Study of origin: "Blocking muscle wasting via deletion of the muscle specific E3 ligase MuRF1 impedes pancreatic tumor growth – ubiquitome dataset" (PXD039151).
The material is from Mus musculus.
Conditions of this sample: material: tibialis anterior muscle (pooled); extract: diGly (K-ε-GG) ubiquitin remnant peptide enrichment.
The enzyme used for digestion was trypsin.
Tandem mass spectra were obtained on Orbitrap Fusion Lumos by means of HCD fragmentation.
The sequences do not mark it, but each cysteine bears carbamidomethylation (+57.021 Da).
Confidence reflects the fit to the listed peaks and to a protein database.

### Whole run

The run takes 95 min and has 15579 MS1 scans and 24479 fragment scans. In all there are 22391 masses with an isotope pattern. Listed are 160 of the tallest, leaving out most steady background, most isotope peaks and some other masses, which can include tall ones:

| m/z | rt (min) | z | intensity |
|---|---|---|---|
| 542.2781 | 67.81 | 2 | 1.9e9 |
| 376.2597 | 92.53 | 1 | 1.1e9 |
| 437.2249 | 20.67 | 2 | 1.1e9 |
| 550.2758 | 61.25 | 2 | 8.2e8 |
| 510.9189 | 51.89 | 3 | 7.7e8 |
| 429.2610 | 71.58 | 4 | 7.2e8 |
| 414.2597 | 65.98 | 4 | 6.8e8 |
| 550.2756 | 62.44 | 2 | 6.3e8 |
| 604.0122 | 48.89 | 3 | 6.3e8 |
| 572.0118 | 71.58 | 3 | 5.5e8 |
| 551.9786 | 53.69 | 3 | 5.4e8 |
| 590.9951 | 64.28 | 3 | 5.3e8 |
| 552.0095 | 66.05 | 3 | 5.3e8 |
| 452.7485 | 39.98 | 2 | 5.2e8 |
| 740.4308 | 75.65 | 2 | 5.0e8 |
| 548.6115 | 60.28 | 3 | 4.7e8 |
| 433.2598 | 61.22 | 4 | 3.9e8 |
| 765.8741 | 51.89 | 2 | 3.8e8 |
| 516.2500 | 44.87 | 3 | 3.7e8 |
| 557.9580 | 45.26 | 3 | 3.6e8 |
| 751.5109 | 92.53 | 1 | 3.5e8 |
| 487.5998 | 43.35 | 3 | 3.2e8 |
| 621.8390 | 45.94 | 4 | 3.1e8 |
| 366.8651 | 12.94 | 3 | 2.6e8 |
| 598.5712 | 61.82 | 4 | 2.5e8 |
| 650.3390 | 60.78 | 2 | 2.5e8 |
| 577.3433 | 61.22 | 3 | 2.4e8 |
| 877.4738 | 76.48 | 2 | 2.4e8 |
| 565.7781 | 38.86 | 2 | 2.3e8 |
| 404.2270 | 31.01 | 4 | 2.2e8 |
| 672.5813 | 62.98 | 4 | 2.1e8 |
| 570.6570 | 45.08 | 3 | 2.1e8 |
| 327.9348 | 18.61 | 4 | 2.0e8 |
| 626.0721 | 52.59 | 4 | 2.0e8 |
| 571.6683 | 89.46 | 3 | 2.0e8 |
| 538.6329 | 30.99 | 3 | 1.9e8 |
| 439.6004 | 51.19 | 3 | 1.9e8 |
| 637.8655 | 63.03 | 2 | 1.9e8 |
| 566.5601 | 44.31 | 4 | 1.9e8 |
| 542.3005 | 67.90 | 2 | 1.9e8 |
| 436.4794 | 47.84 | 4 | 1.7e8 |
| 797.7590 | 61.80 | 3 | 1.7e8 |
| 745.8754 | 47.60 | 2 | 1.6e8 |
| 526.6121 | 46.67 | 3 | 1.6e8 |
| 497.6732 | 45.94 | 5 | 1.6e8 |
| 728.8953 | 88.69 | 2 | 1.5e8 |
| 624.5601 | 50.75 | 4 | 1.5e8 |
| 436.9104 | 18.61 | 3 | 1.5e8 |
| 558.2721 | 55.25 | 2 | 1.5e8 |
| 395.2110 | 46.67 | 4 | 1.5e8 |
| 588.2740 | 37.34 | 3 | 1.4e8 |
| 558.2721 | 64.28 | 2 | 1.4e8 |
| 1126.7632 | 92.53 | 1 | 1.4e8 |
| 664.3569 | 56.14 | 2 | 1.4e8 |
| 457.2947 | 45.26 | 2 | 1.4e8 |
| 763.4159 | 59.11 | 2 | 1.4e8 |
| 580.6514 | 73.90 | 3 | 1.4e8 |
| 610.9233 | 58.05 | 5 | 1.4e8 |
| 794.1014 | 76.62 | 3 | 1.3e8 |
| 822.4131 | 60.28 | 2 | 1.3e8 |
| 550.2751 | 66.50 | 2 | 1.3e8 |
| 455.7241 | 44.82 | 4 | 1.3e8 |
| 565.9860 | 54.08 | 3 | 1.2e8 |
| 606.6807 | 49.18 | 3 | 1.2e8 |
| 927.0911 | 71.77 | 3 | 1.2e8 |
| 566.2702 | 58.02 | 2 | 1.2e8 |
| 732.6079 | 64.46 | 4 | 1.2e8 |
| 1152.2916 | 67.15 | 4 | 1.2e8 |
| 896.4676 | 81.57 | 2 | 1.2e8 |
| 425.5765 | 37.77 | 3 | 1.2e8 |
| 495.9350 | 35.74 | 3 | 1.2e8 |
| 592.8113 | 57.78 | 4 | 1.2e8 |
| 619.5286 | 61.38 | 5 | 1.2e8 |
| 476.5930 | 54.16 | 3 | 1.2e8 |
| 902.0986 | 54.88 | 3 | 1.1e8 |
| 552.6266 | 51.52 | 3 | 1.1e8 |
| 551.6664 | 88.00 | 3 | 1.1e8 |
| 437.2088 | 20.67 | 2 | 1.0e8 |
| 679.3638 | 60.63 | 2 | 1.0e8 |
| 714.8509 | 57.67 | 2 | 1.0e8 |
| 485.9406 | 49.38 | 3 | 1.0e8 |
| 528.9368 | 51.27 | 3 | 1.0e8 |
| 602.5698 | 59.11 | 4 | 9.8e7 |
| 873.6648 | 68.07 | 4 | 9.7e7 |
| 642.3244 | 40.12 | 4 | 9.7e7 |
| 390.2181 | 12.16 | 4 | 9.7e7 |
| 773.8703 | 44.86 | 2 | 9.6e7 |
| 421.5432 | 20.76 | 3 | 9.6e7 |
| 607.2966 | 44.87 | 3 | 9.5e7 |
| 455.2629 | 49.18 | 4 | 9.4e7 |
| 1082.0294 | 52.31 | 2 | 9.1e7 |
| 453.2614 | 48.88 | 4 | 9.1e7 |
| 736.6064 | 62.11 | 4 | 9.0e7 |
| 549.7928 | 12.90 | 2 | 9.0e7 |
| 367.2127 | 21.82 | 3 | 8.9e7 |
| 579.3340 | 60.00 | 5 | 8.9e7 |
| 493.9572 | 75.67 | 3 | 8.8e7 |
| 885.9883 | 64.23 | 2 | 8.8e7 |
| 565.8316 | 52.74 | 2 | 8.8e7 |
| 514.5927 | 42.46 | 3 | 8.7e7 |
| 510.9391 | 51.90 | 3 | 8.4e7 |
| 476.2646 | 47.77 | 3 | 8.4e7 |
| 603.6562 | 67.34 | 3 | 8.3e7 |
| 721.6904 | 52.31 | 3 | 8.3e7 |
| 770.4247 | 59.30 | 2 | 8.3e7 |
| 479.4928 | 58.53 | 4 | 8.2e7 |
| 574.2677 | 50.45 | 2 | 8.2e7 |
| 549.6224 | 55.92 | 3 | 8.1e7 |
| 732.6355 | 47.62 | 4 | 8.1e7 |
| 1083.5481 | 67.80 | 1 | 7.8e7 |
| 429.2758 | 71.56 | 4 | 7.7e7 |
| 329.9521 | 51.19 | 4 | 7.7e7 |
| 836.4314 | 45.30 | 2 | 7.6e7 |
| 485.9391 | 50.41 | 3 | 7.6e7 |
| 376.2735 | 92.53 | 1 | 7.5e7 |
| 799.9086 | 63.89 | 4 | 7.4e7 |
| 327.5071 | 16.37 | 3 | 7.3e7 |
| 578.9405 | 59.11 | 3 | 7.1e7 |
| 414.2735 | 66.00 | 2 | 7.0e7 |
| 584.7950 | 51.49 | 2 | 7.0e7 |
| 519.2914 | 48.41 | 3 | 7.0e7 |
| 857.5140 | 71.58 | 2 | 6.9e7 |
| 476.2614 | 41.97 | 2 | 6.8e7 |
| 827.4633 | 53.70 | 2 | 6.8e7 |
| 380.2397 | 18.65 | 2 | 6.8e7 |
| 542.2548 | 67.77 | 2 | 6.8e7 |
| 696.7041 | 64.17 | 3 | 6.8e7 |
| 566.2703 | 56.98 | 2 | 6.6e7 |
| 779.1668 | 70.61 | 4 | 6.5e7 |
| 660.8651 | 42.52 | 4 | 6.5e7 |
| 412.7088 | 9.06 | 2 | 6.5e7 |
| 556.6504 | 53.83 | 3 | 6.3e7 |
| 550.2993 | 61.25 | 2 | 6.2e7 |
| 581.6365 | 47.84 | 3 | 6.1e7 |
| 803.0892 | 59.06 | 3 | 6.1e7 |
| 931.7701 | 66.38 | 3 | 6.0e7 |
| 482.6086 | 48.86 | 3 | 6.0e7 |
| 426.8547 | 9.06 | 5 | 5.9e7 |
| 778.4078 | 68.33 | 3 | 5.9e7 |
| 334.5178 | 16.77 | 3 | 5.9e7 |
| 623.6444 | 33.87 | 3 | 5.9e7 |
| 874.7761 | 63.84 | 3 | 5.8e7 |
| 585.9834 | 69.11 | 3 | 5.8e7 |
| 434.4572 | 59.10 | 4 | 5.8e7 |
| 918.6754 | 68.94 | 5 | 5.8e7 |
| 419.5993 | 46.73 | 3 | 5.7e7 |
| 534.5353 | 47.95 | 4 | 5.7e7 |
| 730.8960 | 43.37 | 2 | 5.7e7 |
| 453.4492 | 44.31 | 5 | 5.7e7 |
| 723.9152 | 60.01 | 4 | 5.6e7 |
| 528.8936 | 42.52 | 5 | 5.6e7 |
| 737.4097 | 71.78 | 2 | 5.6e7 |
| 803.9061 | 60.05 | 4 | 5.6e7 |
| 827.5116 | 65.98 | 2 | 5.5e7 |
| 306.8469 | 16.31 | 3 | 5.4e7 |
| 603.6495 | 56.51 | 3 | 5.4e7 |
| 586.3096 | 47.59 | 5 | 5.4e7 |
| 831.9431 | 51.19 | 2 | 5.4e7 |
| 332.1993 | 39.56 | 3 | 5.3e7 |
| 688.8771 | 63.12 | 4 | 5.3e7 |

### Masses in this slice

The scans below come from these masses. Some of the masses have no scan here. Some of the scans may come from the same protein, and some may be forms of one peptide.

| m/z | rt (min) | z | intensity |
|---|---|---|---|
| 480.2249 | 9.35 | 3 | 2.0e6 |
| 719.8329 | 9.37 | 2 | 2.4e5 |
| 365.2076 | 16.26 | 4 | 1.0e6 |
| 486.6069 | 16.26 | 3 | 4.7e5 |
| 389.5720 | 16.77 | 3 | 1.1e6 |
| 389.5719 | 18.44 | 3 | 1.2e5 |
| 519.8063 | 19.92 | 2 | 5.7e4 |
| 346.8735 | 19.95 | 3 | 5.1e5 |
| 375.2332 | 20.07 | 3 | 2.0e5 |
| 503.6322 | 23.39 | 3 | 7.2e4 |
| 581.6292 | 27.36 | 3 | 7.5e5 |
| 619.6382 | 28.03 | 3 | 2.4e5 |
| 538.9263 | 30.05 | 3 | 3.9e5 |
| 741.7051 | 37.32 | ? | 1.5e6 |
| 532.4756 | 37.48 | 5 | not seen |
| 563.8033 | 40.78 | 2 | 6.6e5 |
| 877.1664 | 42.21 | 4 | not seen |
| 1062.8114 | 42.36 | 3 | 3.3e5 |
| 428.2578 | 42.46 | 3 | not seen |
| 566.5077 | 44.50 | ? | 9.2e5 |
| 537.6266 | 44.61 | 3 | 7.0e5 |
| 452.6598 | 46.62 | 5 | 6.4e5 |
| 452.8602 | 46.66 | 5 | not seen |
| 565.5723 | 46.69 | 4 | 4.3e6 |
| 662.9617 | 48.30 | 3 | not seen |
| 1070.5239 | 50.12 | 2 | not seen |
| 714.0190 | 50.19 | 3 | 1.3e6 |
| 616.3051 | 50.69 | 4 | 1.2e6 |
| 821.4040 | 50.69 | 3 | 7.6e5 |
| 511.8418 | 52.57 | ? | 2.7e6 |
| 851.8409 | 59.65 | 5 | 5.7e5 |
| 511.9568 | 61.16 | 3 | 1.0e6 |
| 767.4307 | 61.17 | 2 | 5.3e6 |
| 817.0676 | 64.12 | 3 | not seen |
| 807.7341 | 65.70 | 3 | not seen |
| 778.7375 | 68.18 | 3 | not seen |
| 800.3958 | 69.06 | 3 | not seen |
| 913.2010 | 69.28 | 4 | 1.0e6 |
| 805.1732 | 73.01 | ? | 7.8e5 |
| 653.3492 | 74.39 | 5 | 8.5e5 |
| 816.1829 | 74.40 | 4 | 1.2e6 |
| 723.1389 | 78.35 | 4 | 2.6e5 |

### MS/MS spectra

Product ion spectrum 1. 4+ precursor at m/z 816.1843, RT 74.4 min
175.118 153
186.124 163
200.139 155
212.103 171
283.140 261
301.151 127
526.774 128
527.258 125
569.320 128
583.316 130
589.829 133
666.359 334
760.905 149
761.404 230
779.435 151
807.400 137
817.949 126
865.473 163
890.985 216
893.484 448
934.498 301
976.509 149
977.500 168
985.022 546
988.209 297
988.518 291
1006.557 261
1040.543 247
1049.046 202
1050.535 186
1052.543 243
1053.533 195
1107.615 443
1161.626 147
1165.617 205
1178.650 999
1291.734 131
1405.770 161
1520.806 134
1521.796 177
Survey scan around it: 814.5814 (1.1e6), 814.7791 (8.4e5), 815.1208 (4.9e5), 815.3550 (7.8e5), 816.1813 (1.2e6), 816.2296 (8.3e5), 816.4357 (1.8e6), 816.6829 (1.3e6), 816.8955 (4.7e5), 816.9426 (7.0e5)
Ranked matches:
1) DGKPLKDSPNIQTSFLDNIATLNIFKTDR | 99%
Source protein: Titin (Ttn, A2ASS6)
Peak labels: 1178.65 y10, 985.02 y17^2, 893.48 y7, 1107.62 y9, 666.36 y5, 934.50 y16^2, 283.14 b3-H2O, 1006.56 y8, 1040.54 y18-NH3^2, 1052.54 b10, 761.40 y13^2+i, 890.99 y15^2, 1165.62 b11, 1049.05 y18^2, 1521.80 y13+i, 212.10 internal PN, 186.12 internal GK, 1405.77 y12, 175.12 y1, 779.44 y6, 760.91 y13^2, 976.51 y17-NH3^2, 1161.63 y10-NH3, 1520.81 y13, 589.83 y10^2, 1291.73 y11, 583.32 b11^2, 526.77 b10^2, 301.15 b3

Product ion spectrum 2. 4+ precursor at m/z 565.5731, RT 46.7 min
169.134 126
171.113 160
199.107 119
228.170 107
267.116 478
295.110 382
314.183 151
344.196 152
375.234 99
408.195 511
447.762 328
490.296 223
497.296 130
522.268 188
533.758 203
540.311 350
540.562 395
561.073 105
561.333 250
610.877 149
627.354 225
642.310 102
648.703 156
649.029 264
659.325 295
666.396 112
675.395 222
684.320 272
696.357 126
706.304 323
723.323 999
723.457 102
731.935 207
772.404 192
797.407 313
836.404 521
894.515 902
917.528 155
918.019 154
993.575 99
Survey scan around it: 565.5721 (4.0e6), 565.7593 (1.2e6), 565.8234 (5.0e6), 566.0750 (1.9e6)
Ranked matches:
1) TPVQEEIIEVKVPAVHTK(+114.04)K | 90%
2) TPVQEEIIEVKVPAVHTKK(+114.04) | 5%
Source protein: Titin (Ttn, A2ASS6)
Peak labels for the leading candidate: 894.52 y7, 540.56 y18^4+i, 540.31 y18^4, 447.76 y7^2, 797.41 b7, 684.32 b6, 561.33 y9^2, 627.35 y4, 490.30 y3, 675.40 y11^2, 731.94 y12^2, 171.11 a2, 917.53 y15^2, 314.18 y4^2, 610.88 y10^2, 497.30 y8^2, 696.36 internal PVQEEI, 199.11 b2, 666.40 y11-H2O^2, 561.07 precursor-H2O^4, 993.58 y8

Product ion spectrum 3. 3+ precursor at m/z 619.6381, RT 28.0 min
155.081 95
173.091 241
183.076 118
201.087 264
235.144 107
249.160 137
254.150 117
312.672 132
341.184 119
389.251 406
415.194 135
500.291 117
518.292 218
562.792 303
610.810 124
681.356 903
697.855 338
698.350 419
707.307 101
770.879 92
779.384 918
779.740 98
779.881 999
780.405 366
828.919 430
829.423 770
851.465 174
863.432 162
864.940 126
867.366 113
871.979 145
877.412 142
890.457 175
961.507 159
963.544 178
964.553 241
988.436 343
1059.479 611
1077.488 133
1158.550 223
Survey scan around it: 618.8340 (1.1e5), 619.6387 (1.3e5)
Ranked matches:
1) EAVYEREEAVYEK(+114.04)K | 90%
2) EAVYEREEAVYEKK(+114.04) | 10%
Source protein: Titin (Ttn, A2ASS6)
Peak labels for the leading candidate: 779.88 y11^2+i, 779.38 y11^2, 681.36 y4, 829.42 y12^2+i, 1059.48 b9-H2O, 828.92 y12^2, 698.35 y10^2+i, 389.25 y2, 988.44 b8-H2O, 697.86 y10^2, 201.09 b2, 173.09 a2, 1158.55 b10-H2O, 518.29 y3, 851.47 y6, 877.41 b7, 415.19 internal ERE, 1077.49 b9, 341.18 y4^2, 183.08 b2-H2O, 500.29 y3-H2O, 770.88 y11-NH3^2

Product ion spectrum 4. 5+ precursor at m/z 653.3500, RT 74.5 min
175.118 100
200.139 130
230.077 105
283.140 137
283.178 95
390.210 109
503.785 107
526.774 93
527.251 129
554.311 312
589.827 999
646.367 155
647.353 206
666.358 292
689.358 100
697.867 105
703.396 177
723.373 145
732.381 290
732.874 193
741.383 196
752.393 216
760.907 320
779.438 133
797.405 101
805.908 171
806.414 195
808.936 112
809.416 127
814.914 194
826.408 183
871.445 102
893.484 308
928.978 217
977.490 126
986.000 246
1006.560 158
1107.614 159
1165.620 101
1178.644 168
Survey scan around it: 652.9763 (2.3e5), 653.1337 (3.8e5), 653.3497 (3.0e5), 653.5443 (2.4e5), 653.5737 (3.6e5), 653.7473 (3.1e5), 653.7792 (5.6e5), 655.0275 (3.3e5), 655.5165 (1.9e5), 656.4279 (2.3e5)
Ranked matches:
1) DGKPLKDSPNIQTSFLDNIATLNIFKTDR at M+1 | 99%
Source protein: Titin (Ttn, A2ASS6)
Peak labels: 589.83 y10^2, 760.91 y13^2, 554.31 y9^2, 893.48 y7, 666.36 y5, 732.38 b14-H2O^2, 986.00 b18^2, 928.98 b17^2, 752.39 y13-NH3^2, 647.35 b12^2, 741.38 b14^2, 806.41 b15-NH3^2, 814.91 b15^2, 732.87 b14-NH3^2, 703.40 y12^2, 805.91 b15-H2O^2, 1178.64 y10, 1107.61 y9, 1006.56 y8, 646.37 y11^2, 283.14 b3-H2O, 779.44 y6, 977.49 b18-NH3^2, 808.94 y14-NH3^2, 503.79 y8^2, 697.87 b13^2, 230.08 internal DN, 871.45 b16^2, 1165.62 b11, 175.12 y1, 689.36 b13-NH3^2, 283.18 internal GKP, 526.77 b10^2

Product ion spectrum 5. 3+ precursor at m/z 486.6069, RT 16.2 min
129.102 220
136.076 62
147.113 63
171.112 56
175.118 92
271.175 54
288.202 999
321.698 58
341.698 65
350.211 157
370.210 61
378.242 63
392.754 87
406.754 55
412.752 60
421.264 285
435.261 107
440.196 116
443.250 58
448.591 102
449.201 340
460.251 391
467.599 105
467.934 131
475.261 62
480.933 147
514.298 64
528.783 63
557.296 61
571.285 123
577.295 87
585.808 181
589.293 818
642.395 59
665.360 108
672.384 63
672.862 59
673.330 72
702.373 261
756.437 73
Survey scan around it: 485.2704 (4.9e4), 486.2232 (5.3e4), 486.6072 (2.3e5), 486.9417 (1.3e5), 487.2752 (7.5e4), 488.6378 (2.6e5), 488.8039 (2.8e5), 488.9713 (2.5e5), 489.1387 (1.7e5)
Ranked matches:
1) KKQEK(+114.04)IEGDLR | 95%
Source protein: Titin (Ttn, A2ASS6)
Peak labels: 288.20 y2, 589.29 y5, 460.25 y4, 702.37 y6, 129.10 b2^2, 585.81 b9^2, 480.93 precursor-NH3^3, 571.29 y5-H2O, 665.36 y10^2, 435.26 b6^2, 175.12 y1, 577.30 b9-NH3^2, 756.44 b5, 514.30 b4, 370.21 b5-NH3^2, 271.18 y2-NH3

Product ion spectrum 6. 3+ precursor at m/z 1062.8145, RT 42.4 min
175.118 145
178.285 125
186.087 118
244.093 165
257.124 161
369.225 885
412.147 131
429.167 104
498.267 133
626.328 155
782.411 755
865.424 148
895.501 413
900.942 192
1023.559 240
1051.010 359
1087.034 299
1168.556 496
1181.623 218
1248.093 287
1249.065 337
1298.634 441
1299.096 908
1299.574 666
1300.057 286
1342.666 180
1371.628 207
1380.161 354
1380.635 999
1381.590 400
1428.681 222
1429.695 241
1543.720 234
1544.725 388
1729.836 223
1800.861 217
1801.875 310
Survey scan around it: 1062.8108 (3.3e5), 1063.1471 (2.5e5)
Ranked matches:
1) GDAGQYTCYASNVAGKDSCSAQLGVQEPPR | 90%
Source protein: Titin (Ttn, A2ASS6)
Peak labels: 369.23 y3, 782.41 y7, 895.50 y8, 1544.73 y14+i, 1429.70 y13+i, 1023.56 y9, 1543.72 y14, 1428.68 y13, 1181.62 y11, 244.09 b3, 257.12 internal AGQ, 626.33 y5, 175.12 y1, 498.27 y4, 412.15 b5-NH3, 429.17 b5

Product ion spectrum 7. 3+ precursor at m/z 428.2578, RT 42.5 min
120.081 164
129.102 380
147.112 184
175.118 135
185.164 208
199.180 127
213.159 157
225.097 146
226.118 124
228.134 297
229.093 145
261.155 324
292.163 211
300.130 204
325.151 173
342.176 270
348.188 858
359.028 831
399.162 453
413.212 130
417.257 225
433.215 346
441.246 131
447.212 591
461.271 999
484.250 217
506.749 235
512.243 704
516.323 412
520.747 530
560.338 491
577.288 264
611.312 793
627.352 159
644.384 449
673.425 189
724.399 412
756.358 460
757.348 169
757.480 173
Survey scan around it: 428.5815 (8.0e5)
Ranked matches:
1) NNALLLQVK(+114.04)R | 99%
Source protein: Titin (Ttn, A2ASS6)
Peak labels: 644.38 y4, 516.32 y3, 417.26 y2, 300.13 b3, 627.35 y4-NH3, 229.09 b2, 175.12 y1, 413.21 b4
Looks chimeric with: SSSHIVLVISNK (3+, m/z 428.58): 147.11 y1, 261.16 y2, 348.19 y3, 399.16 b4, 461.27 y4, 512.24 b5, 560.34 y5, 611.31 b6, 673.43 y6, 724.40 b7

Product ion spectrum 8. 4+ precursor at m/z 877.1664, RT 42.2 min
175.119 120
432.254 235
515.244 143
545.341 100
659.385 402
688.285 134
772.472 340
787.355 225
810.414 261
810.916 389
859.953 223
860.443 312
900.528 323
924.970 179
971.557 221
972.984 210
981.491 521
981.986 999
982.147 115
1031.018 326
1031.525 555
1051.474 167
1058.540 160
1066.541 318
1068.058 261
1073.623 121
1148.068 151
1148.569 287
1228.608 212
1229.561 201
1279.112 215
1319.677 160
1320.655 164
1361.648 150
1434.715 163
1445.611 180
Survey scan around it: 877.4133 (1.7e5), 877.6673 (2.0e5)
Ranked matches:
1) VDKGDSGQYTCYAVNEVGKDSCTAQLNIKER | 99%
Source protein: Titin (Ttn, A2ASS6)
Peak labels: 981.99 y17^2+i, 1031.53 y18^2+i, 981.49 y17^2, 659.39 y5, 810.92 y14^2+i, 772.47 y6, 1031.02 y18^2, 900.53 y7, 1066.54 y19^2, 1148.57 y20^2+i, 810.41 y14^2, 432.25 y3, 787.36 b8, 859.95 y15^2, 971.56 y8, 972.98 y17-NH3^2, 1445.61 b13, 1051.47 b10, 1434.72 y12, 1319.68 y11, 1148.07 y20^2, 515.24 b5, 175.12 y1, 545.34 y4

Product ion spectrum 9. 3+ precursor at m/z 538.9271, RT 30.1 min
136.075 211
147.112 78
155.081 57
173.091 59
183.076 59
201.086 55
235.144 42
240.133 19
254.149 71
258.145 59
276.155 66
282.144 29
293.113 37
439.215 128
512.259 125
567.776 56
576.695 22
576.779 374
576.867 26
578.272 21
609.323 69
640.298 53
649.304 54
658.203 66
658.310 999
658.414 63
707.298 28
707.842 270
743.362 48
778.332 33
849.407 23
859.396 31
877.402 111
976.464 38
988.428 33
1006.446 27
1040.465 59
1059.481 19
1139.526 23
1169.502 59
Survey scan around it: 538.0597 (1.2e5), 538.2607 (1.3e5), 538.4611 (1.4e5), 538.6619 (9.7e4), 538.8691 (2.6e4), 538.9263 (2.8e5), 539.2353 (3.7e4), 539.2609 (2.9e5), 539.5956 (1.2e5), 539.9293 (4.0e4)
Relative to scan 3, the neutral mass is about 242.13 Da lighter. The peaks in common include scan 3's b2 and b7. Moved by the same mass, divided by the ion's charge: scan 3's y2 to 147.11 (y1 here), y3 to 276.16 (y2 here), y4 to 439.22 (y3 here), y6 to 609.32 (y5 here), y10^2 to 576.78 (y9^2 here).
Ranked matches:
1) EAVYEREEAVYEK | 99%
Source protein: Titin (Ttn, A2ASS6)
Peak labels: 658.31 y10^2, 576.78 y9^2, 707.84 y11^2, 136.08 immonium Y, 439.22 y3, 512.26 y8^2, 877.40 b7, 147.11 y1, 609.32 y5, 276.16 y2, 173.09 a2, 258.15 y2-H2O, 183.08 b2-H2O, 567.78 y9-H2O^2, 201.09 b2, 649.30 y10-H2O^2, 743.36 y12^2, 293.11 internal YE, 988.43 b8-H2O, 859.40 b7-H2O, 282.14 b3-H2O, 1006.45 b8, 849.41 a7, 1059.48 b9-H2O

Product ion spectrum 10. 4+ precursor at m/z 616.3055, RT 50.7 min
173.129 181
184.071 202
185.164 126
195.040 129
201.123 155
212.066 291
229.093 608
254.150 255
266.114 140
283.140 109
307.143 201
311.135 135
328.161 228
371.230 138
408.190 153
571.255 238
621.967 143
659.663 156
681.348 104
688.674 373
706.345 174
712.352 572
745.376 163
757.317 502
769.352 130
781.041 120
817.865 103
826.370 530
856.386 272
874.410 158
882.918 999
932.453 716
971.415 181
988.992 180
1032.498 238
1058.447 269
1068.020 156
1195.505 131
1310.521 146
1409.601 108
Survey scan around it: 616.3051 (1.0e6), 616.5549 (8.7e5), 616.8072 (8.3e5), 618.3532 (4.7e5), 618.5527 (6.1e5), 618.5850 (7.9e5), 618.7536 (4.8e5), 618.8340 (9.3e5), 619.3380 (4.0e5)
Ranked matches:
1) NNVASLVINKVDHSDVGEYTCK | 99%
Source protein: Titin (Ttn, A2ASS6)
Peak labels: 882.92 y15^2, 932.45 y16^2, 229.09 b2, 712.35 y19^3, 826.37 y14^2, 757.32 y6, 688.67 y18^3, 212.07 b2-NH3, 856.39 y7, 1058.45 y9, 1032.50 y18^2, 571.26 y4, 328.16 b3, 307.14 y2, 173.13 internal SL-CO, 971.42 y8, 988.99 y17^2, 745.38 y20^3, 1068.02 y19^2, 659.66 y17^3, 201.12 internal SL, 408.19 y3, 1310.52 y11, 621.97 y16^3, 371.23 internal VASL, 311.14 b3-NH3, 1195.51 y10, 769.35 y13^2, 1409.60 y12, 817.87 y14-NH3^2

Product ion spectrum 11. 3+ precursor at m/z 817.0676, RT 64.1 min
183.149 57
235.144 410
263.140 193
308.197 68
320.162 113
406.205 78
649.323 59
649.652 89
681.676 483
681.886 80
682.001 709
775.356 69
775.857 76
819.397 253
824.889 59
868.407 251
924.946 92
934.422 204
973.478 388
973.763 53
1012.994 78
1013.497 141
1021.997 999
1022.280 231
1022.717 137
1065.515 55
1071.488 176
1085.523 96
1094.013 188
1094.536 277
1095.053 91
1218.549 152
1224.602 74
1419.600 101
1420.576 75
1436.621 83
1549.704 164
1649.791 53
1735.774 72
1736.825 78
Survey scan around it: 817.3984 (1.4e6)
Ranked matches:
1) VYGSPPISVLW(+31.99)FHDGNEISSGR | 90%
Source protein: Titin (Ttn, A2ASS6)
Peak labels: 1022.00 y18^2, 235.14 a2, 973.48 y17^2, 819.40 y8, 868.41 y15^2, 934.42 y9, 263.14 b2, 1071.49 y10, 1549.70 y13, 1218.55 y11, 1013.50 b18-H2O^2, 320.16 b3, 1419.60 y12-NH3, 1085.52 y20-NH3^2, 924.95 y16^2, 1436.62 y12, 1012.99 y18-H2O^2, 406.21 y4, 775.86 y13^2+i, 775.36 y13^2, 308.20 internal PPI, 824.89 y14^2, 1065.52 y19^2

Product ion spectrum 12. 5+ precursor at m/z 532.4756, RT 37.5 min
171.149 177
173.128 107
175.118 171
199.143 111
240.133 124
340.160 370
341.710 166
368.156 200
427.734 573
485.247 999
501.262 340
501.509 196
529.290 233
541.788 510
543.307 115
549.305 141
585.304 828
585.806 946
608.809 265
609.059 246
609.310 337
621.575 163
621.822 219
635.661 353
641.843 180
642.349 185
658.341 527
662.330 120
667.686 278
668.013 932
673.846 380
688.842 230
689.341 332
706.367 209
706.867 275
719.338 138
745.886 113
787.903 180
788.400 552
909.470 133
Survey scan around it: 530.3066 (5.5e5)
Ranked matches:
1) GTEKLEPSNKYEISIDGDRHTLR | 99%
Source protein: Titin (Ttn, A2ASS6)
Peak labels: 485.25 y8^2, 585.81 y10^2+i, 585.30 y10^2, 427.73 y7^2, 658.34 b6, 541.79 y9^2, 689.34 b12^2+i, 706.87 y12^2+i, 688.84 b12^2, 706.37 y12^2, 642.35 y11^2+i, 787.90 y13^2, 641.84 y11^2, 175.12 y1, 341.71 y5^2, 719.34 internal PSNKYE

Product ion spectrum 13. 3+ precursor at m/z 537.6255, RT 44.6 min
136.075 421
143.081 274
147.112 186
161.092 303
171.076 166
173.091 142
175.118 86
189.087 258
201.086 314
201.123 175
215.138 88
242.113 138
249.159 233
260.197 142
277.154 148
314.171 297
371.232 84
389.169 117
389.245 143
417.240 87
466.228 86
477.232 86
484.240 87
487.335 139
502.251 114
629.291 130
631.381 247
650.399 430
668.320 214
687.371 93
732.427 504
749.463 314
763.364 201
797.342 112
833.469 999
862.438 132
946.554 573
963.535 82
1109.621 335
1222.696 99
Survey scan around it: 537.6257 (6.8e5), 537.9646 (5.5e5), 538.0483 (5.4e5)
Ranked matches:
1) STAELYLTTK(+114.04)EIK | 99%
Source protein: Titin (Ttn, A2ASS6)
Peak labels: 833.47 y6, 946.55 y7, 732.43 y5, 136.08 immonium Y, 1109.62 y8, 201.09 internal AE, 161.09 a2, 314.17 internal AEL, 189.09 b2, 631.38 y4, 249.16 internal LY-CO, 147.11 y1, 171.08 b2-H2O, 277.15 internal LY, 389.25 y3, 173.09 internal TA, 260.20 y2, 242.11 b3-H2O, 389.17 b4, 502.25 b5, 1222.70 y9, 215.14 internal LT, 484.24 b5-H2O, 417.24 y6^2, 477.23 internal AELY, 371.23 y3-H2O

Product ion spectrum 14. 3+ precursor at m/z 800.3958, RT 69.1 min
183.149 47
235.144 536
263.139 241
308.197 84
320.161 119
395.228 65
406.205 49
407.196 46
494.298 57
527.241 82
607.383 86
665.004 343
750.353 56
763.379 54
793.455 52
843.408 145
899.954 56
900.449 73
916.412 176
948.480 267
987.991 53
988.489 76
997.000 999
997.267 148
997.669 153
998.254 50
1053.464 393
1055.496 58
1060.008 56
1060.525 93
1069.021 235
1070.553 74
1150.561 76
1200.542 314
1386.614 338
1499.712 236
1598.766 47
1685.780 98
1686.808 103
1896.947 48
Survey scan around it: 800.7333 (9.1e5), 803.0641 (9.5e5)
Against scan 11, the neutral mass is about 50.02 Da lighter. The peaks in common include scan 11's b2, b3 and y4. Shifted by that mass, divided by the ion's charge: scan 11's y12 to 1386.61, y13 to 1499.71, y13^2 to 750.35, y15^2 to 843.41, y16^2 to 899.95.
Ranked matches:
1) VYGSPPISVLWFHD(-18.01)GNEISSGR | 60%
2) VYGSPPISVLWFHDGNE(-18.01)ISSGR | 20%
3) anything else | 20%
Source protein: Titin (Ttn, A2ASS6)
Peak labels for the leading candidate: 997.00 y18^2, 235.14 a2, 1053.46 y10, 1386.61 y12, 1200.54 y11, 948.48 y17^2, 263.14 b2, 1499.71 y13, 1069.02 y20^2, 916.41 y9, 843.41 y15^2, 320.16 b3, 1685.78 y15, 1060.53 y20-NH3^2, 607.38 internal PPISVL, 308.20 internal PPI, 527.24 y10^2, 1150.56 y21^2, 988.49 b18-H2O^2, 900.45 y16^2+i, 395.23 internal SPPI, 494.30 internal PPISV, 750.35 y13^2, 899.95 y16^2, 1060.01 y20-H2O^2, 987.99 y18-H2O^2, 406.21 y4, 1598.77 y14, 407.20 b4

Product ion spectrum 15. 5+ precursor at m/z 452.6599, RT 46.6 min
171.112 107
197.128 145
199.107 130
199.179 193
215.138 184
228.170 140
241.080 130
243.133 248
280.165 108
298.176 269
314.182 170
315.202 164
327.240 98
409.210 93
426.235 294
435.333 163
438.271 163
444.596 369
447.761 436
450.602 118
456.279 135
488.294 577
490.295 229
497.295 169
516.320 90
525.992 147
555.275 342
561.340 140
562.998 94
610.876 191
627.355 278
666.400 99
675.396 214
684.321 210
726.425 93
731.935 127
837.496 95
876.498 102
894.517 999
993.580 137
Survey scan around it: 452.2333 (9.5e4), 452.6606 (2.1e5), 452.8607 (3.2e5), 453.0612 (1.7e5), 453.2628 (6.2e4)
The same neutral mass as scan 2, at another charge and at about the same time. Recurring here: that scan's y7, y7^2, y8, y8^2, y9^2, y10^2, y11^2 and y12^2.
Ranked matches:
1) TPVQEEIIEVKVPAVHTK(+114.04)K | 98%
Source protein: Titin (Ttn, A2ASS6)
Peak labels: 894.52 y7, 488.29 y12^3, 447.76 y7^2, 555.28 b5, 426.24 b4, 627.36 y4, 298.18 b3, 243.13 internal EI, 490.30 y3, 675.40 y11^2, 684.32 b6, 610.88 y10^2, 215.14 internal EI-CO, 314.18 y4^2, 497.30 y8^2, 525.99 y13^3, 197.13 internal PV, 561.34 y9^2, 228.17 internal VK, 993.58 y8, 456.28 internal EVKV, 199.11 b2, 731.94 y12^2, 450.60 y11^3, 280.17 b3-H2O, 171.11 a2, 876.50 y7-H2O, 666.40 y11-H2O^2, 327.24 internal VKV, 726.43 y5, 409.21 b4-NH3

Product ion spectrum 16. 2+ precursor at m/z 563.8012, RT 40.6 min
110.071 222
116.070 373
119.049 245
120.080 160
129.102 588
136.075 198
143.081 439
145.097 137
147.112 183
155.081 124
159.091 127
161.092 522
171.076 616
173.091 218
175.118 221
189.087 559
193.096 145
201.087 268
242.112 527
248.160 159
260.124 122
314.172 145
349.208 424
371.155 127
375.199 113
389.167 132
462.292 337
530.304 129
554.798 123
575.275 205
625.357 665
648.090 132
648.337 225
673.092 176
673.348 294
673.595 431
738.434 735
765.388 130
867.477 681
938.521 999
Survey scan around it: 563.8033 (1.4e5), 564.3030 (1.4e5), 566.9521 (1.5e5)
Against scan 13, this peptide measures about 484.27 Da lighter. Recurring here: that scan's b2, b4 and y1. Shifted by that mass: scan 13's y5 to 248.16 (y2 here), y6 to 349.21 (y3 here), y7 to 462.29 (y4 here), y8 to 625.36 (y5 here), y9 to 738.43 (y6 here).
Ranked matches:
1) STAELYLTTK | 99%
Source protein: Titin (Ttn, A2ASS6)
Peak labels: 938.52 y8, 738.43 y6, 867.48 y7, 625.36 y5, 171.08 b2-H2O, 129.10 y1-H2O, 189.09 b2, 242.11 b3-H2O, 161.09 a2, 349.21 y3, 462.29 y4, 201.09 internal AE, 173.09 internal TA, 136.08 immonium Y, 147.11 y1, 248.16 y2, 314.17 internal AEL, 145.10 internal TA-CO, 389.17 b4, 371.16 b4-H2O, 155.08 internal TA-H2O, 554.80 precursor-H2O^2, 260.12 b3

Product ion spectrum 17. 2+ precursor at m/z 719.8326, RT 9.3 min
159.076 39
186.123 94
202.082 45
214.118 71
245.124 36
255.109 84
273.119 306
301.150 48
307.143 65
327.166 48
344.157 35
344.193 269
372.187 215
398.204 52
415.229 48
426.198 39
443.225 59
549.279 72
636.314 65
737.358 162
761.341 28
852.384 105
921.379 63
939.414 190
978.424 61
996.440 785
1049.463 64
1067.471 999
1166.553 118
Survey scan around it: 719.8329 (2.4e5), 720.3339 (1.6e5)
Ranked matches:
1) ASNVAGSDTSK(+114.04)CK | 99%
Source protein: Titin (Ttn, A2ASS6)
Peak labels: 1067.47 y9, 996.44 y8, 273.12 b3, 344.19 a4, 372.19 b4, 939.41 y7, 737.36 y5, 1166.55 y10, 852.38 y6, 186.12 internal NV-CO, 255.11 b3-H2O, 549.28 y3, 214.12 internal NV, 636.31 y4, 307.14 y2, 1049.46 y9-H2O, 978.42 y8-H2O, 443.23 b5, 301.15 internal SNV, 415.23 a5, 202.08 internal SN, 426.20 b5-NH3, 159.08 b2, 245.12 a3

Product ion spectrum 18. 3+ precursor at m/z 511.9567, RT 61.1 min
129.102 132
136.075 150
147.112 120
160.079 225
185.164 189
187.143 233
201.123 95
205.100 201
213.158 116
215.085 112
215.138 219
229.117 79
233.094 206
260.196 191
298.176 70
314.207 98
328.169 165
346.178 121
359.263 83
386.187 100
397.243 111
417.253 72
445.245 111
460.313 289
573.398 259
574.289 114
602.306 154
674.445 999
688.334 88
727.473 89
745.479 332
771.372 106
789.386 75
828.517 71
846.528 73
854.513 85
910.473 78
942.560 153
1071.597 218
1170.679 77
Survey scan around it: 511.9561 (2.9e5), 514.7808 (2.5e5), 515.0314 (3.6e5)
Ranked matches:
1) MTLVENTATLTVLK | 99%
Source protein: Titin (Ttn, A2ASS6)
Peak labels: 674.45 y6, 745.48 y7, 460.31 y4, 573.40 y5, 187.14 internal TL-CO, 215.14 internal TL, 1071.60 y10-H2O, 233.09 b2, 205.10 a2, 260.20 y2, 185.16 internal LV-CO, 328.17 b3-H2O, 942.56 y9-H2O, 129.10 y1-H2O, 346.18 b3, 147.11 y1, 213.16 internal LV, 574.29 b5, 215.09 b2-H2O, 445.25 b4, 771.37 b7-H2O, 314.21 internal TLV, 201.12 internal TV, 727.47 y7-H2O, 688.33 b6, 359.26 y3, 229.12 internal VE, 1170.68 y11-H2O, 789.39 b7, 846.53 y8, 417.25 a4, 828.52 y8-H2O

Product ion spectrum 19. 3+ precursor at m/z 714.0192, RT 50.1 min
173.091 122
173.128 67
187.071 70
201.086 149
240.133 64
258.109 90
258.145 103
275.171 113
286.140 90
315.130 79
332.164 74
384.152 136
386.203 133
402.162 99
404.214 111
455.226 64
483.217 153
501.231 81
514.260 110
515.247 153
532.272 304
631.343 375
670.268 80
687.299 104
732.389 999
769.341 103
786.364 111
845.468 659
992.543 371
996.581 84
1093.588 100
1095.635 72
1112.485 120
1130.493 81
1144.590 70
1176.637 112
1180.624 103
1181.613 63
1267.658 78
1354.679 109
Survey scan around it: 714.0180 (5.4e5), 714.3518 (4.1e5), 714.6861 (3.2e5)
Ranked matches:
1) AENSVGEVSSSTFLTVQEQK | 99%
Source protein: Titin (Ttn, A2ASS6)
Peak labels: 732.39 y6, 845.47 y7, 631.34 y5, 992.54 y8, 532.27 y4, 483.22 b5-H2O, 515.25 y4-NH3, 201.09 b2, 384.15 b4-H2O, 386.20 y3-H2O, 173.09 a2, 275.17 y2, 786.36 b8, 404.21 y3, 514.26 y4-H2O, 1354.68 y12, 687.30 b7, 769.34 b8-NH3, 258.15 y2-NH3, 1180.62 y10, 1093.59 y9, 402.16 b4, 286.14 internal VGE, 258.11 internal QE, 501.23 b5, 1130.49 b12-H2O, 670.27 b7-NH3, 315.13 b3, 1267.66 y11, 187.07 internal GE

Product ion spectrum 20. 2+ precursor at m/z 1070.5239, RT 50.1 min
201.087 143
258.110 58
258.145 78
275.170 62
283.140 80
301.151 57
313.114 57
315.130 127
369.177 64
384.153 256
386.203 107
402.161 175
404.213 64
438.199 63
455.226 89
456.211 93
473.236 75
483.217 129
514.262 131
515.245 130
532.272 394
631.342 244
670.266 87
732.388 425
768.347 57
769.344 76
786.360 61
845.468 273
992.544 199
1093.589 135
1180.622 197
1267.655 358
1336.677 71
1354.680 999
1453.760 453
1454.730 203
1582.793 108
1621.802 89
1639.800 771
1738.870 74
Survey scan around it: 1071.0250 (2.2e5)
The same neutral mass as scan 19, in a different charge state and at about the same time. Recurring here: scan 19's y5, y6, y7, y8, y9, y10, y11 and y12.
Ranked matches:
1) AENSVGEVSSSTFLTVQEQK | 99%
Source protein: Titin (Ttn, A2ASS6)
Peak labels: 1354.68 y12, 1639.80 y15, 1453.76 y13, 732.39 y6, 532.27 y4, 1267.66 y11, 845.47 y7, 384.15 b4-H2O, 631.34 y5, 992.54 y8, 1180.62 y10, 402.16 b4, 201.09 b2, 1093.59 y9, 514.26 y4-H2O, 515.25 y4-NH3, 483.22 b5-H2O, 315.13 b3, 1582.79 y14, 386.20 y3-H2O, 1621.80 y15-H2O, 670.27 b7-NH3, 283.14 internal NSV-H2O, 258.15 y2-NH3, 769.34 b8-NH3, 1738.87 y16, 1336.68 y12-H2O, 404.21 y3, 275.17 y2, 786.36 b8, 258.11 internal QE, 301.15 internal NSV, 768.35 b8-H2O

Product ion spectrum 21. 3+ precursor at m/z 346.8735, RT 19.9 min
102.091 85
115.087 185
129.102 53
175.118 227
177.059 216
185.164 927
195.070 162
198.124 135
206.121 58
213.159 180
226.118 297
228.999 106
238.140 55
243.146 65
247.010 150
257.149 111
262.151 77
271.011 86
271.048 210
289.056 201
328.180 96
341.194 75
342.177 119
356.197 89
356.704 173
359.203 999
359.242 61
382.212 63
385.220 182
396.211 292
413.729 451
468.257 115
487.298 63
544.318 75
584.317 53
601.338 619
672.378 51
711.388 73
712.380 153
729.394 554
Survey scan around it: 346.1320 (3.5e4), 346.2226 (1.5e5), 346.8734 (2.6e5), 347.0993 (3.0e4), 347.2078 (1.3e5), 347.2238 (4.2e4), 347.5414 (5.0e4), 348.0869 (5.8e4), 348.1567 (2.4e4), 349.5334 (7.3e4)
Ranked matches:
1) IVPQK(+114.04)PSR | 99%
Source protein: Titin (Ttn, A2ASS6)
Peak labels: 359.20 y3, 185.16 a2, 601.34 y4, 729.39 y5, 413.73 y6^2, 226.12 internal PQ, 175.12 y1, 213.16 b2, 198.12 internal PQ-CO, 342.18 y3-NH3, 468.26 internal PQK(+114.04), 356.20 y5-H2O^2, 262.15 y2, 341.19 precursor-NH3^3, 711.39 y5-H2O, 584.32 y4-NH3

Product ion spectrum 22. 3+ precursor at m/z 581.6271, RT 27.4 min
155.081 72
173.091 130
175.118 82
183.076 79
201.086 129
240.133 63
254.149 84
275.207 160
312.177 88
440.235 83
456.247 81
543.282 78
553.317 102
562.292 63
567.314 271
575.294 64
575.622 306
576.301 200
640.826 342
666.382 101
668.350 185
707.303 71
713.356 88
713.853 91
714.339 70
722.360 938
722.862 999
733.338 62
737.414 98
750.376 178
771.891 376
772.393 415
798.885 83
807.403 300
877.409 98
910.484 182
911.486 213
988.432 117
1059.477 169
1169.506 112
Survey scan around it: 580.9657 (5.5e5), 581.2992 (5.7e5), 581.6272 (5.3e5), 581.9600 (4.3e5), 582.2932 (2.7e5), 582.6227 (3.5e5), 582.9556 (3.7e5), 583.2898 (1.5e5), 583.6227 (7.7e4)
Relative to scan 3, this peptide measures about 114.03 Da lighter. The peaks in common include scan 3's b2 and b7. Shifted by that mass, divided by the ion's charge: scan 3's y4 to 567.31, y10^2 to 640.83, y11^2 to 722.36, y12^2 to 771.89.
Ranked matches:
1) EAVYEREEAVYEKK | 99%
Source protein: Titin (Ttn, A2ASS6)
Peak labels: 722.86 y11^2+i, 722.36 y11^2, 772.39 y12^2+i, 771.89 y12^2, 640.83 y10^2, 575.62 precursor-H2O^3, 807.40 y13^2, 567.31 y4, 576.30 y9^2, 1059.48 b9-H2O, 275.21 y2, 173.09 a2, 201.09 b2, 988.43 b8-H2O, 666.38 y5, 737.41 y6, 877.41 b7, 713.85 y11-NH3^2, 713.36 y11-H2O^2, 798.89 b13^2, 183.08 b2-H2O

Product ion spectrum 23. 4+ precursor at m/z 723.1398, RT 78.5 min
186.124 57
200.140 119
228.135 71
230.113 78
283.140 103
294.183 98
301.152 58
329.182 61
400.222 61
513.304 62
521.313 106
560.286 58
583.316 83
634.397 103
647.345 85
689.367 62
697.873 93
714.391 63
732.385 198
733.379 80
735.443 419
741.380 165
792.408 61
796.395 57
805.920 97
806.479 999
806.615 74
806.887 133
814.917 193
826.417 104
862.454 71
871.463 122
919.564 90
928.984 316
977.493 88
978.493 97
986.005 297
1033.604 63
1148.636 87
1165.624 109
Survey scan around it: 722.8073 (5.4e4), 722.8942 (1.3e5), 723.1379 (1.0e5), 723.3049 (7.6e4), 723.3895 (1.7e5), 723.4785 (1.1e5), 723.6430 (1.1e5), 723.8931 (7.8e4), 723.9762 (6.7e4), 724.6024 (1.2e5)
Compared with scan 1, the neutral mass is about 372.18 Da lighter. Shared peaks include scan 1's b3, b11 and b11^2. Shifted by that mass: that scan's y5 to 294.18 (y2 here), y7 to 521.31 (y4 here), y9 to 735.44 (y6 here), y10 to 806.48 (y7 here), y11 to 919.56 (y8 here).
Ranked matches:
1) DGKPLKDSPNIQTSFLDNIATLNIFK | 99%
Source protein: Titin (Ttn, A2ASS6)
Peak labels: 806.48 y7, 735.44 y6, 928.98 b17^2, 986.01 b18^2, 732.39 b14-H2O^2, 814.92 b15^2, 741.38 b14^2, 871.46 b16^2, 200.14 internal NI-CO, 1165.62 b11, 521.31 y4, 283.14 b3-H2O, 634.40 y5, 294.18 y2, 805.92 b15-H2O^2, 697.87 b13^2, 919.56 y8, 977.49 b18-NH3^2, 1148.64 y10, 647.35 b12^2, 583.32 b11^2, 230.11 internal QT, 862.45 b16-H2O^2, 228.14 internal NI, 1033.60 y9, 329.18 internal TLN, 400.22 internal NIAT, 301.15 b3, 186.12 internal GK

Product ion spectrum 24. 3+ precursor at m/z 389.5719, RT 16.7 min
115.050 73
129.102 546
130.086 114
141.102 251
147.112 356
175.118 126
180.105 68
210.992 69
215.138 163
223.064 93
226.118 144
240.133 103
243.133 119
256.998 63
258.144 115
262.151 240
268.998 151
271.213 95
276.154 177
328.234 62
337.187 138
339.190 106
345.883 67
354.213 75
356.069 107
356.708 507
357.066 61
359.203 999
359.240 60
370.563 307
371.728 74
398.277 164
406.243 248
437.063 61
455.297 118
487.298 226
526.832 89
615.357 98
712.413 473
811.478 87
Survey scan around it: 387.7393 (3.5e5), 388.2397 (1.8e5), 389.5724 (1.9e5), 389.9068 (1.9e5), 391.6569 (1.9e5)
Relative to scan 21, this peptide measures about 128.10 Da heavier. Recurring here: scan 21's y1, y2 and y3.
Ranked matches:
1) K(+114.04)IVPQKPSR | 99%
Source protein: Titin (Ttn, A2ASS6)
Peak labels: 359.20 y3, 356.71 y6^2, 712.41 y6, 406.24 y7^2, 262.15 y2, 487.30 y4, 226.12 internal PQ, 175.12 y1, 455.30 b3, 615.36 y5, 811.48 y7, 354.21 internal PQK, 180.11 y3^2, 328.23 a2

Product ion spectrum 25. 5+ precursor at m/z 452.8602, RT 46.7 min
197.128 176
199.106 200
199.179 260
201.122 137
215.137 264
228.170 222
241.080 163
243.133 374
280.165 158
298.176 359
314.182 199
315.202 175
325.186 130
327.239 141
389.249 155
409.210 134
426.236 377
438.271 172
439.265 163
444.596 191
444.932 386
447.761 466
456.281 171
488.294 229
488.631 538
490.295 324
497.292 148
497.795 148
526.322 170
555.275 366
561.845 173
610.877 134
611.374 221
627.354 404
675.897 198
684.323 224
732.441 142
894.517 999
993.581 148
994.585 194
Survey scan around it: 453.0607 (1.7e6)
Ranked matches:
1) TPVQEEIIEVKVPAVHTK(+114.04)K at M+1 | 95%
Source protein: Titin (Ttn, A2ASS6)
Peak labels: 894.52 y7, 488.63 y12^3+i, 447.76 y7^2, 627.35 y4, 426.24 b4, 243.13 internal EI, 555.28 b5, 298.18 b3, 490.30 y3, 215.14 internal EI-CO, 488.29 y12^3, 684.32 b6, 228.17 internal VK, 611.37 y10^2+i, 199.11 b2, 314.18 y4^2, 994.59 y8+i, 197.13 internal PV, 456.28 internal EVKV, 280.17 b3-H2O, 389.25 y2, 497.80 y8^2+i, 497.29 y8^2, 993.58 y8, 327.24 internal VKV, 610.88 y10^2, 409.21 b4-NH3, 325.19 internal PVQ

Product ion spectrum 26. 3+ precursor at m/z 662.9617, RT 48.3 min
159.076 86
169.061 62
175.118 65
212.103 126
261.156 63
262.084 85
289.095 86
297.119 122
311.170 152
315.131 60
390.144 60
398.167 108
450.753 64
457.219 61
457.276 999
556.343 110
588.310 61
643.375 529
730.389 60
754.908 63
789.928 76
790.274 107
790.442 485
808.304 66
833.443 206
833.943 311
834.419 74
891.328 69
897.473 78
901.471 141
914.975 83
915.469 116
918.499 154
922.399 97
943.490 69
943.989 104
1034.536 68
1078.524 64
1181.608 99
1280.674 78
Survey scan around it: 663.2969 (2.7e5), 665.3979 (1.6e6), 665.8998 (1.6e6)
Ranked matches:
1) EGQTCTMTCQFSVPNVK | 99%
Source protein: Titin (Ttn, A2ASS6)
Peak labels: 457.28 y4, 643.38 y6, 790.44 y7, 918.50 y8, 311.17 internal VPN, 901.47 y8-NH3, 212.10 internal PN, 297.12 b3-H2O, 556.34 y5, 398.17 b4-H2O, 790.27 b7-H2O, 159.08 a2, 289.10 internal CQ, 262.08 internal TC, 891.33 b8-H2O, 808.30 b7, 450.75 y8-H2O^2, 1078.52 y9, 169.06 b2-H2O, 315.13 b3, 390.14 internal QTC

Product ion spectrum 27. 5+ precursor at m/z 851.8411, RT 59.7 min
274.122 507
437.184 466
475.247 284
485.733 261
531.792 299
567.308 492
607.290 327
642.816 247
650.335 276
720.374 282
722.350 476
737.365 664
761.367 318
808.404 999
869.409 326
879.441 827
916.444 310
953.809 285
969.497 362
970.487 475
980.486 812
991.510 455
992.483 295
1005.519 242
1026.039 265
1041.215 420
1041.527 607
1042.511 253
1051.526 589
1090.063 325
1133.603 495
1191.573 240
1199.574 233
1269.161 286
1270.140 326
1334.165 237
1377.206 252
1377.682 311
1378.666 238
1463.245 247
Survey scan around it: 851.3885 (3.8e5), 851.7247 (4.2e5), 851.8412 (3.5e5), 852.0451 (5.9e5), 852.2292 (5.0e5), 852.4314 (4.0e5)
Ranked matches:
1) KPPVFDQHLAPVTASEGDSVQLSCHVQGSEPIRIQWLK at M+1 | 60%
2) anything else | 40%
Source protein: Titin (Ttn, A2ASS6), if the peptide is right
Peak labels: 879.44 b17-NH3^2, 980.49 b19-NH3^2, 1133.60 b10, 567.31 b10^2, 1041.22 y28^3, 969.50 y16^2, 1090.06 y18^2, 531.79 b9^2, 1269.16 y22^2, 475.25 b8^2, 1026.04 y17^2, 1377.21 y24^2, 1463.25 y26^2

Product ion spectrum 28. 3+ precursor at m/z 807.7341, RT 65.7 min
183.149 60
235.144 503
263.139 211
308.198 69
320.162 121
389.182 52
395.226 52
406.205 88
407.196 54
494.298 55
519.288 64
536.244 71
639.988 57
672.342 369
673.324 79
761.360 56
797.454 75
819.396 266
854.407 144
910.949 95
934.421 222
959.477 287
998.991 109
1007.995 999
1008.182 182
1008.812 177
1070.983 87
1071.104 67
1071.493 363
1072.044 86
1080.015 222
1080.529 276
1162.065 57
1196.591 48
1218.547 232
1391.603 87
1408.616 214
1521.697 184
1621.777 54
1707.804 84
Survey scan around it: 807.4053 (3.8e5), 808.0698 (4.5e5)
Against scan 11, this peptide measures about 28.00 Da lighter. The peaks in common include scan 11's b2, b3, y4, y8, y9, y10 and y11. Shifted by that mass, divided by the ion's charge: that scan's y12 to 1408.62, y13 to 1521.70, y13^2 to 761.36, y15^2 to 854.41, y16^2 to 910.95.
Ranked matches:
1) VYGSPPISVLW(+3.99)FHDGNEISSGR | 90%
Source protein: Titin (Ttn, A2ASS6)
Peak labels: 1008.00 y18^2, 235.14 a2, 1071.49 y10, 959.48 y17^2, 819.40 y8, 1218.55 y11, 934.42 y9, 1408.62 y12, 263.14 b2, 1521.70 y13, 854.41 y15^2, 320.16 b3, 998.99 y18-H2O^2, 910.95 y16^2, 406.21 y4, 1391.60 y12-NH3, 1707.80 y15, 536.24 y10^2, 308.20 internal PPI, 519.29 y5, 761.36 y13^2, 494.30 internal PPISV, 407.20 b4, 389.18 b4-H2O, 395.23 internal SPPI

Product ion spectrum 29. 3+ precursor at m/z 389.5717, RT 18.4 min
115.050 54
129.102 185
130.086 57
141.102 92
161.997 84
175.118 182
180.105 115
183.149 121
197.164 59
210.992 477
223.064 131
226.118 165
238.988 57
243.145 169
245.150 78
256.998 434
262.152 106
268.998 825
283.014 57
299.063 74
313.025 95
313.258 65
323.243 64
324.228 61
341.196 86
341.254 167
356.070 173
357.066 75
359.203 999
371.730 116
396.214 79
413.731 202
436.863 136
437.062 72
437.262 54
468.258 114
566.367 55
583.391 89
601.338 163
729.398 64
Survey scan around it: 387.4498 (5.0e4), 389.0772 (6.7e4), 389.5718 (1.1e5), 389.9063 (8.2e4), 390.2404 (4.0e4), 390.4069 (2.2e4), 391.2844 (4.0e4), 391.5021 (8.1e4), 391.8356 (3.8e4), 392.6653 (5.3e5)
The same precursor as scan 24, but 2 min later. A modification may sit on another residue here, which would move the fragments between the two sites. The peaks in common include scan 24's y1, y2, y3 and y3^2.
Ranked matches:
1) KIVPQK(+114.04)PSR | 99%
Source protein: Titin (Ttn, A2ASS6)
Peak labels: 359.20 y3, 413.73 y6^2, 175.12 y1, 341.25 b3, 601.34 y4, 180.11 y3^2, 468.26 internal PQK(+114.04), 262.15 y2, 341.20 y3-H2O, 313.26 a3, 323.24 b3-H2O, 729.40 y5, 324.23 b3-NH3, 566.37 b5

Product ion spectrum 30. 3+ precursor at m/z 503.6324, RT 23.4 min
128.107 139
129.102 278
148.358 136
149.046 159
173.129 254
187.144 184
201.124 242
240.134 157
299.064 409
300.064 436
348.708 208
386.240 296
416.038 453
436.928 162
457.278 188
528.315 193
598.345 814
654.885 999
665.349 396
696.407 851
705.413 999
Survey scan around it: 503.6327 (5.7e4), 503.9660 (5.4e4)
Ranked matches:
1) VTIK(+114.04)EKPAAAPAAK | 75%
2) VTIKEK(+114.04)PAAAPAAK | 20%
Source protein: Titin (Ttn, A2ASS6)
Peak labels for the leading candidate: 705.41 y13^2, 654.89 y12^2, 696.41 y8, 598.35 y11^2, 386.24 y4, 129.10 y1-H2O, 173.13 a2, 201.12 b2, 348.71 y8^2, 528.32 y6, 457.28 y5, 436.93 y12^3, 240.13 internal PAA

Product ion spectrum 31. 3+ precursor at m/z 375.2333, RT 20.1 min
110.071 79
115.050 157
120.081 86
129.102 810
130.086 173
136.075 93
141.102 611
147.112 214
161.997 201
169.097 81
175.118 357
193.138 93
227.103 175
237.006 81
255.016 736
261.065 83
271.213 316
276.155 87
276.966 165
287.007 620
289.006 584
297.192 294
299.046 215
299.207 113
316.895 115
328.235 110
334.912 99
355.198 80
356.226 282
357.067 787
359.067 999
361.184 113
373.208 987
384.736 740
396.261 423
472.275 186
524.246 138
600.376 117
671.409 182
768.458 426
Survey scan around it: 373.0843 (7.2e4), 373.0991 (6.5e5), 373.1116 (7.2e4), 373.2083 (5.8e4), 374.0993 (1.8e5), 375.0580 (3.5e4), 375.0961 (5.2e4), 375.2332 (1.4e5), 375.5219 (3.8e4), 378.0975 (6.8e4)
Ranked matches:
1) K(+114.04)IPAKVPEK | 99%
Source protein: Titin (Ttn, A2ASS6)
Peak labels: 373.21 y3, 129.10 y1-H2O, 384.74 y7^2, 768.46 y7, 396.26 internal PAKV, 297.19 internal PAK, 356.23 b2, 147.11 y1, 472.28 y4, 671.41 y6, 130.09 y1-NH3, 600.38 y5, 299.21 internal AKV, 328.24 a2, 276.16 y2, 355.20 y3-H2O

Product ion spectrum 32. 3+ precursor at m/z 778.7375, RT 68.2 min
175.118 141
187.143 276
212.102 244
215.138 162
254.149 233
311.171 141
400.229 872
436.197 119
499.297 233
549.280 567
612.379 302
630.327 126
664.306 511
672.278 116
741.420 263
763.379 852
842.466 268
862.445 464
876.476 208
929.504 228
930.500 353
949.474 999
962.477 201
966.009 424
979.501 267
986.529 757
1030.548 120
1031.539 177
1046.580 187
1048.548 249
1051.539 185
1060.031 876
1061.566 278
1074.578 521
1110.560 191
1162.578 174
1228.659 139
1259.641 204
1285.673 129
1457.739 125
Ranked matches:
1) GSPPFTVSWFK(+114.04)GSTELVPGAR | 90%
Source protein: Titin (Ttn, A2ASS6)
Peak labels: 400.23 y4, 986.53 y10, 612.38 y6, 842.47 y8, 741.42 y7, 254.15 internal VPG, 499.30 y5, 929.50 y9, 175.12 y1, 1228.66 y11
Looks chimeric with: LTGMAFRVPTPNVSVVDLTCR (3+, m/z 778.41): 215.14 b2, 436.20 y3, 549.28 y4, 664.31 y5, 763.38 y6, 862.45 y7, 876.48 b8, 949.47 y8, 1074.58 b10, 1162.58 y10, 1259.64 y11, 1285.67 b12, 1457.74 y13

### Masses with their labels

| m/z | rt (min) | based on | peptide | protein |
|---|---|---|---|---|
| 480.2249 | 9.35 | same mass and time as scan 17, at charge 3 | ASNVAGSDTSK(+114.04)CK | Ttn |
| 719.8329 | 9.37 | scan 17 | ASNVAGSDTSK(+114.04)CK | Ttn |
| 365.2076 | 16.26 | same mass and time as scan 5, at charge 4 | KKQEK(+114.04)IEGDLR | Ttn |
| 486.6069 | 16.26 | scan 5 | KKQEK(+114.04)IEGDLR | Ttn |
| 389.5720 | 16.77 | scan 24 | K(+114.04)IVPQKPSR | Ttn |
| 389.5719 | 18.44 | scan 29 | KIVPQK(+114.04)PSR | Ttn |
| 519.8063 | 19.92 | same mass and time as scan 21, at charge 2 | IVPQK(+114.04)PSR | Ttn |
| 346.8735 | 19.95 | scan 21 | IVPQK(+114.04)PSR | Ttn |
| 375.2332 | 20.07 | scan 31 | K(+114.04)IPAKVPEK | Ttn |
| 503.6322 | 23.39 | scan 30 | VTIK(+114.04)EKPAAAPAAK (site uncertain) | Ttn |
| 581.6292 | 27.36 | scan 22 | EAVYEREEAVYEKK | Ttn |
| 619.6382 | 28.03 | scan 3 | EAVYEREEAVYEK(+114.04)K (site uncertain) | Ttn |
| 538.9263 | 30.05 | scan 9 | EAVYEREEAVYEK | Ttn |
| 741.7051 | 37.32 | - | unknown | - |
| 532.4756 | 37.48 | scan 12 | GTEKLEPSNKYEISIDGDRHTLR | Ttn |
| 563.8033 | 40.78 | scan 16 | STAELYLTTK | Ttn |
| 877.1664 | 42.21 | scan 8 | VDKGDSGQYTCYAVNEVGKDSCTAQLNIKER | Ttn |
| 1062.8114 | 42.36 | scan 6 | GDAGQYTCYASNVAGKDSCSAQLGVQEPPR | Ttn |
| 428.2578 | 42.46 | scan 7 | NNALLLQVK(+114.04)R | Ttn |
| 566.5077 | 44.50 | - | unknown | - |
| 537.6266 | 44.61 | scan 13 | STAELYLTTK(+114.04)EIK | Ttn |
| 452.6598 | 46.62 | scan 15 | TPVQEEIIEVKVPAVHTK(+114.04)K | Ttn |
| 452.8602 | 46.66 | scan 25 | TPVQEEIIEVKVPAVHTK(+114.04)K at M+1 | Ttn |
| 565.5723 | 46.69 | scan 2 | TPVQEEIIEVKVPAVHTK(+114.04)K (site uncertain) | Ttn |
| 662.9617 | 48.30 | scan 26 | EGQTCTMTCQFSVPNVK | Ttn |
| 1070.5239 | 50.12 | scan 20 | AENSVGEVSSSTFLTVQEQK | Ttn |
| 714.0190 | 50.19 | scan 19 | AENSVGEVSSSTFLTVQEQK | Ttn |
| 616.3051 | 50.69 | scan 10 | NNVASLVINKVDHSDVGEYTCK | Ttn |
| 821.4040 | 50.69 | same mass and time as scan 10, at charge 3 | NNVASLVINKVDHSDVGEYTCK | Ttn |
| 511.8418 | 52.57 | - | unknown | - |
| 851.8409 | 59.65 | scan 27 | KPPVFDQHLAPVTASEGDSVQLSCHVQGSEPIRIQWLK at M+1 (uncertain) | Ttn, if the peptide is right |
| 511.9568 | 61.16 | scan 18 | MTLVENTATLTVLK | Ttn |
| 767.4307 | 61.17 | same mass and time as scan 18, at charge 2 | MTLVENTATLTVLK | Ttn |
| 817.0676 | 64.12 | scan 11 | VYGSPPISVLW(+31.99)FHDGNEISSGR | Ttn |
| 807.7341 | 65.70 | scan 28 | VYGSPPISVLW(+3.99)FHDGNEISSGR | Ttn |
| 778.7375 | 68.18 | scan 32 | GSPPFTVSWFK(+114.04)GSTELVPGAR | Ttn |
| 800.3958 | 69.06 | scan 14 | VYGSPPISVLWFHD(-18.01)GNEISSGR (site uncertain) | Ttn |
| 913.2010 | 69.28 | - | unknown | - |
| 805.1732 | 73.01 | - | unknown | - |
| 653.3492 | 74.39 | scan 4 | DGKPLKDSPNIQTSFLDNIATLNIFKTDR at M+1 | Ttn |
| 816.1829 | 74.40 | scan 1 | DGKPLKDSPNIQTSFLDNIATLNIFKTDR | Ttn |
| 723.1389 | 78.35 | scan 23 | DGKPLKDSPNIQTSFLDNIATLNIFK | Ttn |

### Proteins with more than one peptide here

- Scans 1, 2, 3, 4, 5, 6, 7, 8, 9, 10, 11, 12, 13, 14, 15, 16, 17, 18, 19, 20, 21, 22, 23, 24, 25, 26, 28, 29, 30, 31 and 32: 23 peptides of Titin (Ttn, A2ASS6). These scans cover residues 7960-7981, 8148-8161, 8165-8194, 8593-8614, 8688-8708, 8923-8942, 8981-9009, 9103-9133, 9190-9199, 9308-9334, 9436-9446, 9581-9603, 9646-9662, 9805-9817, 9941-9954, 10051-10059 and 10098-10125 of its 35213 residues. Scan 27 may belong here too.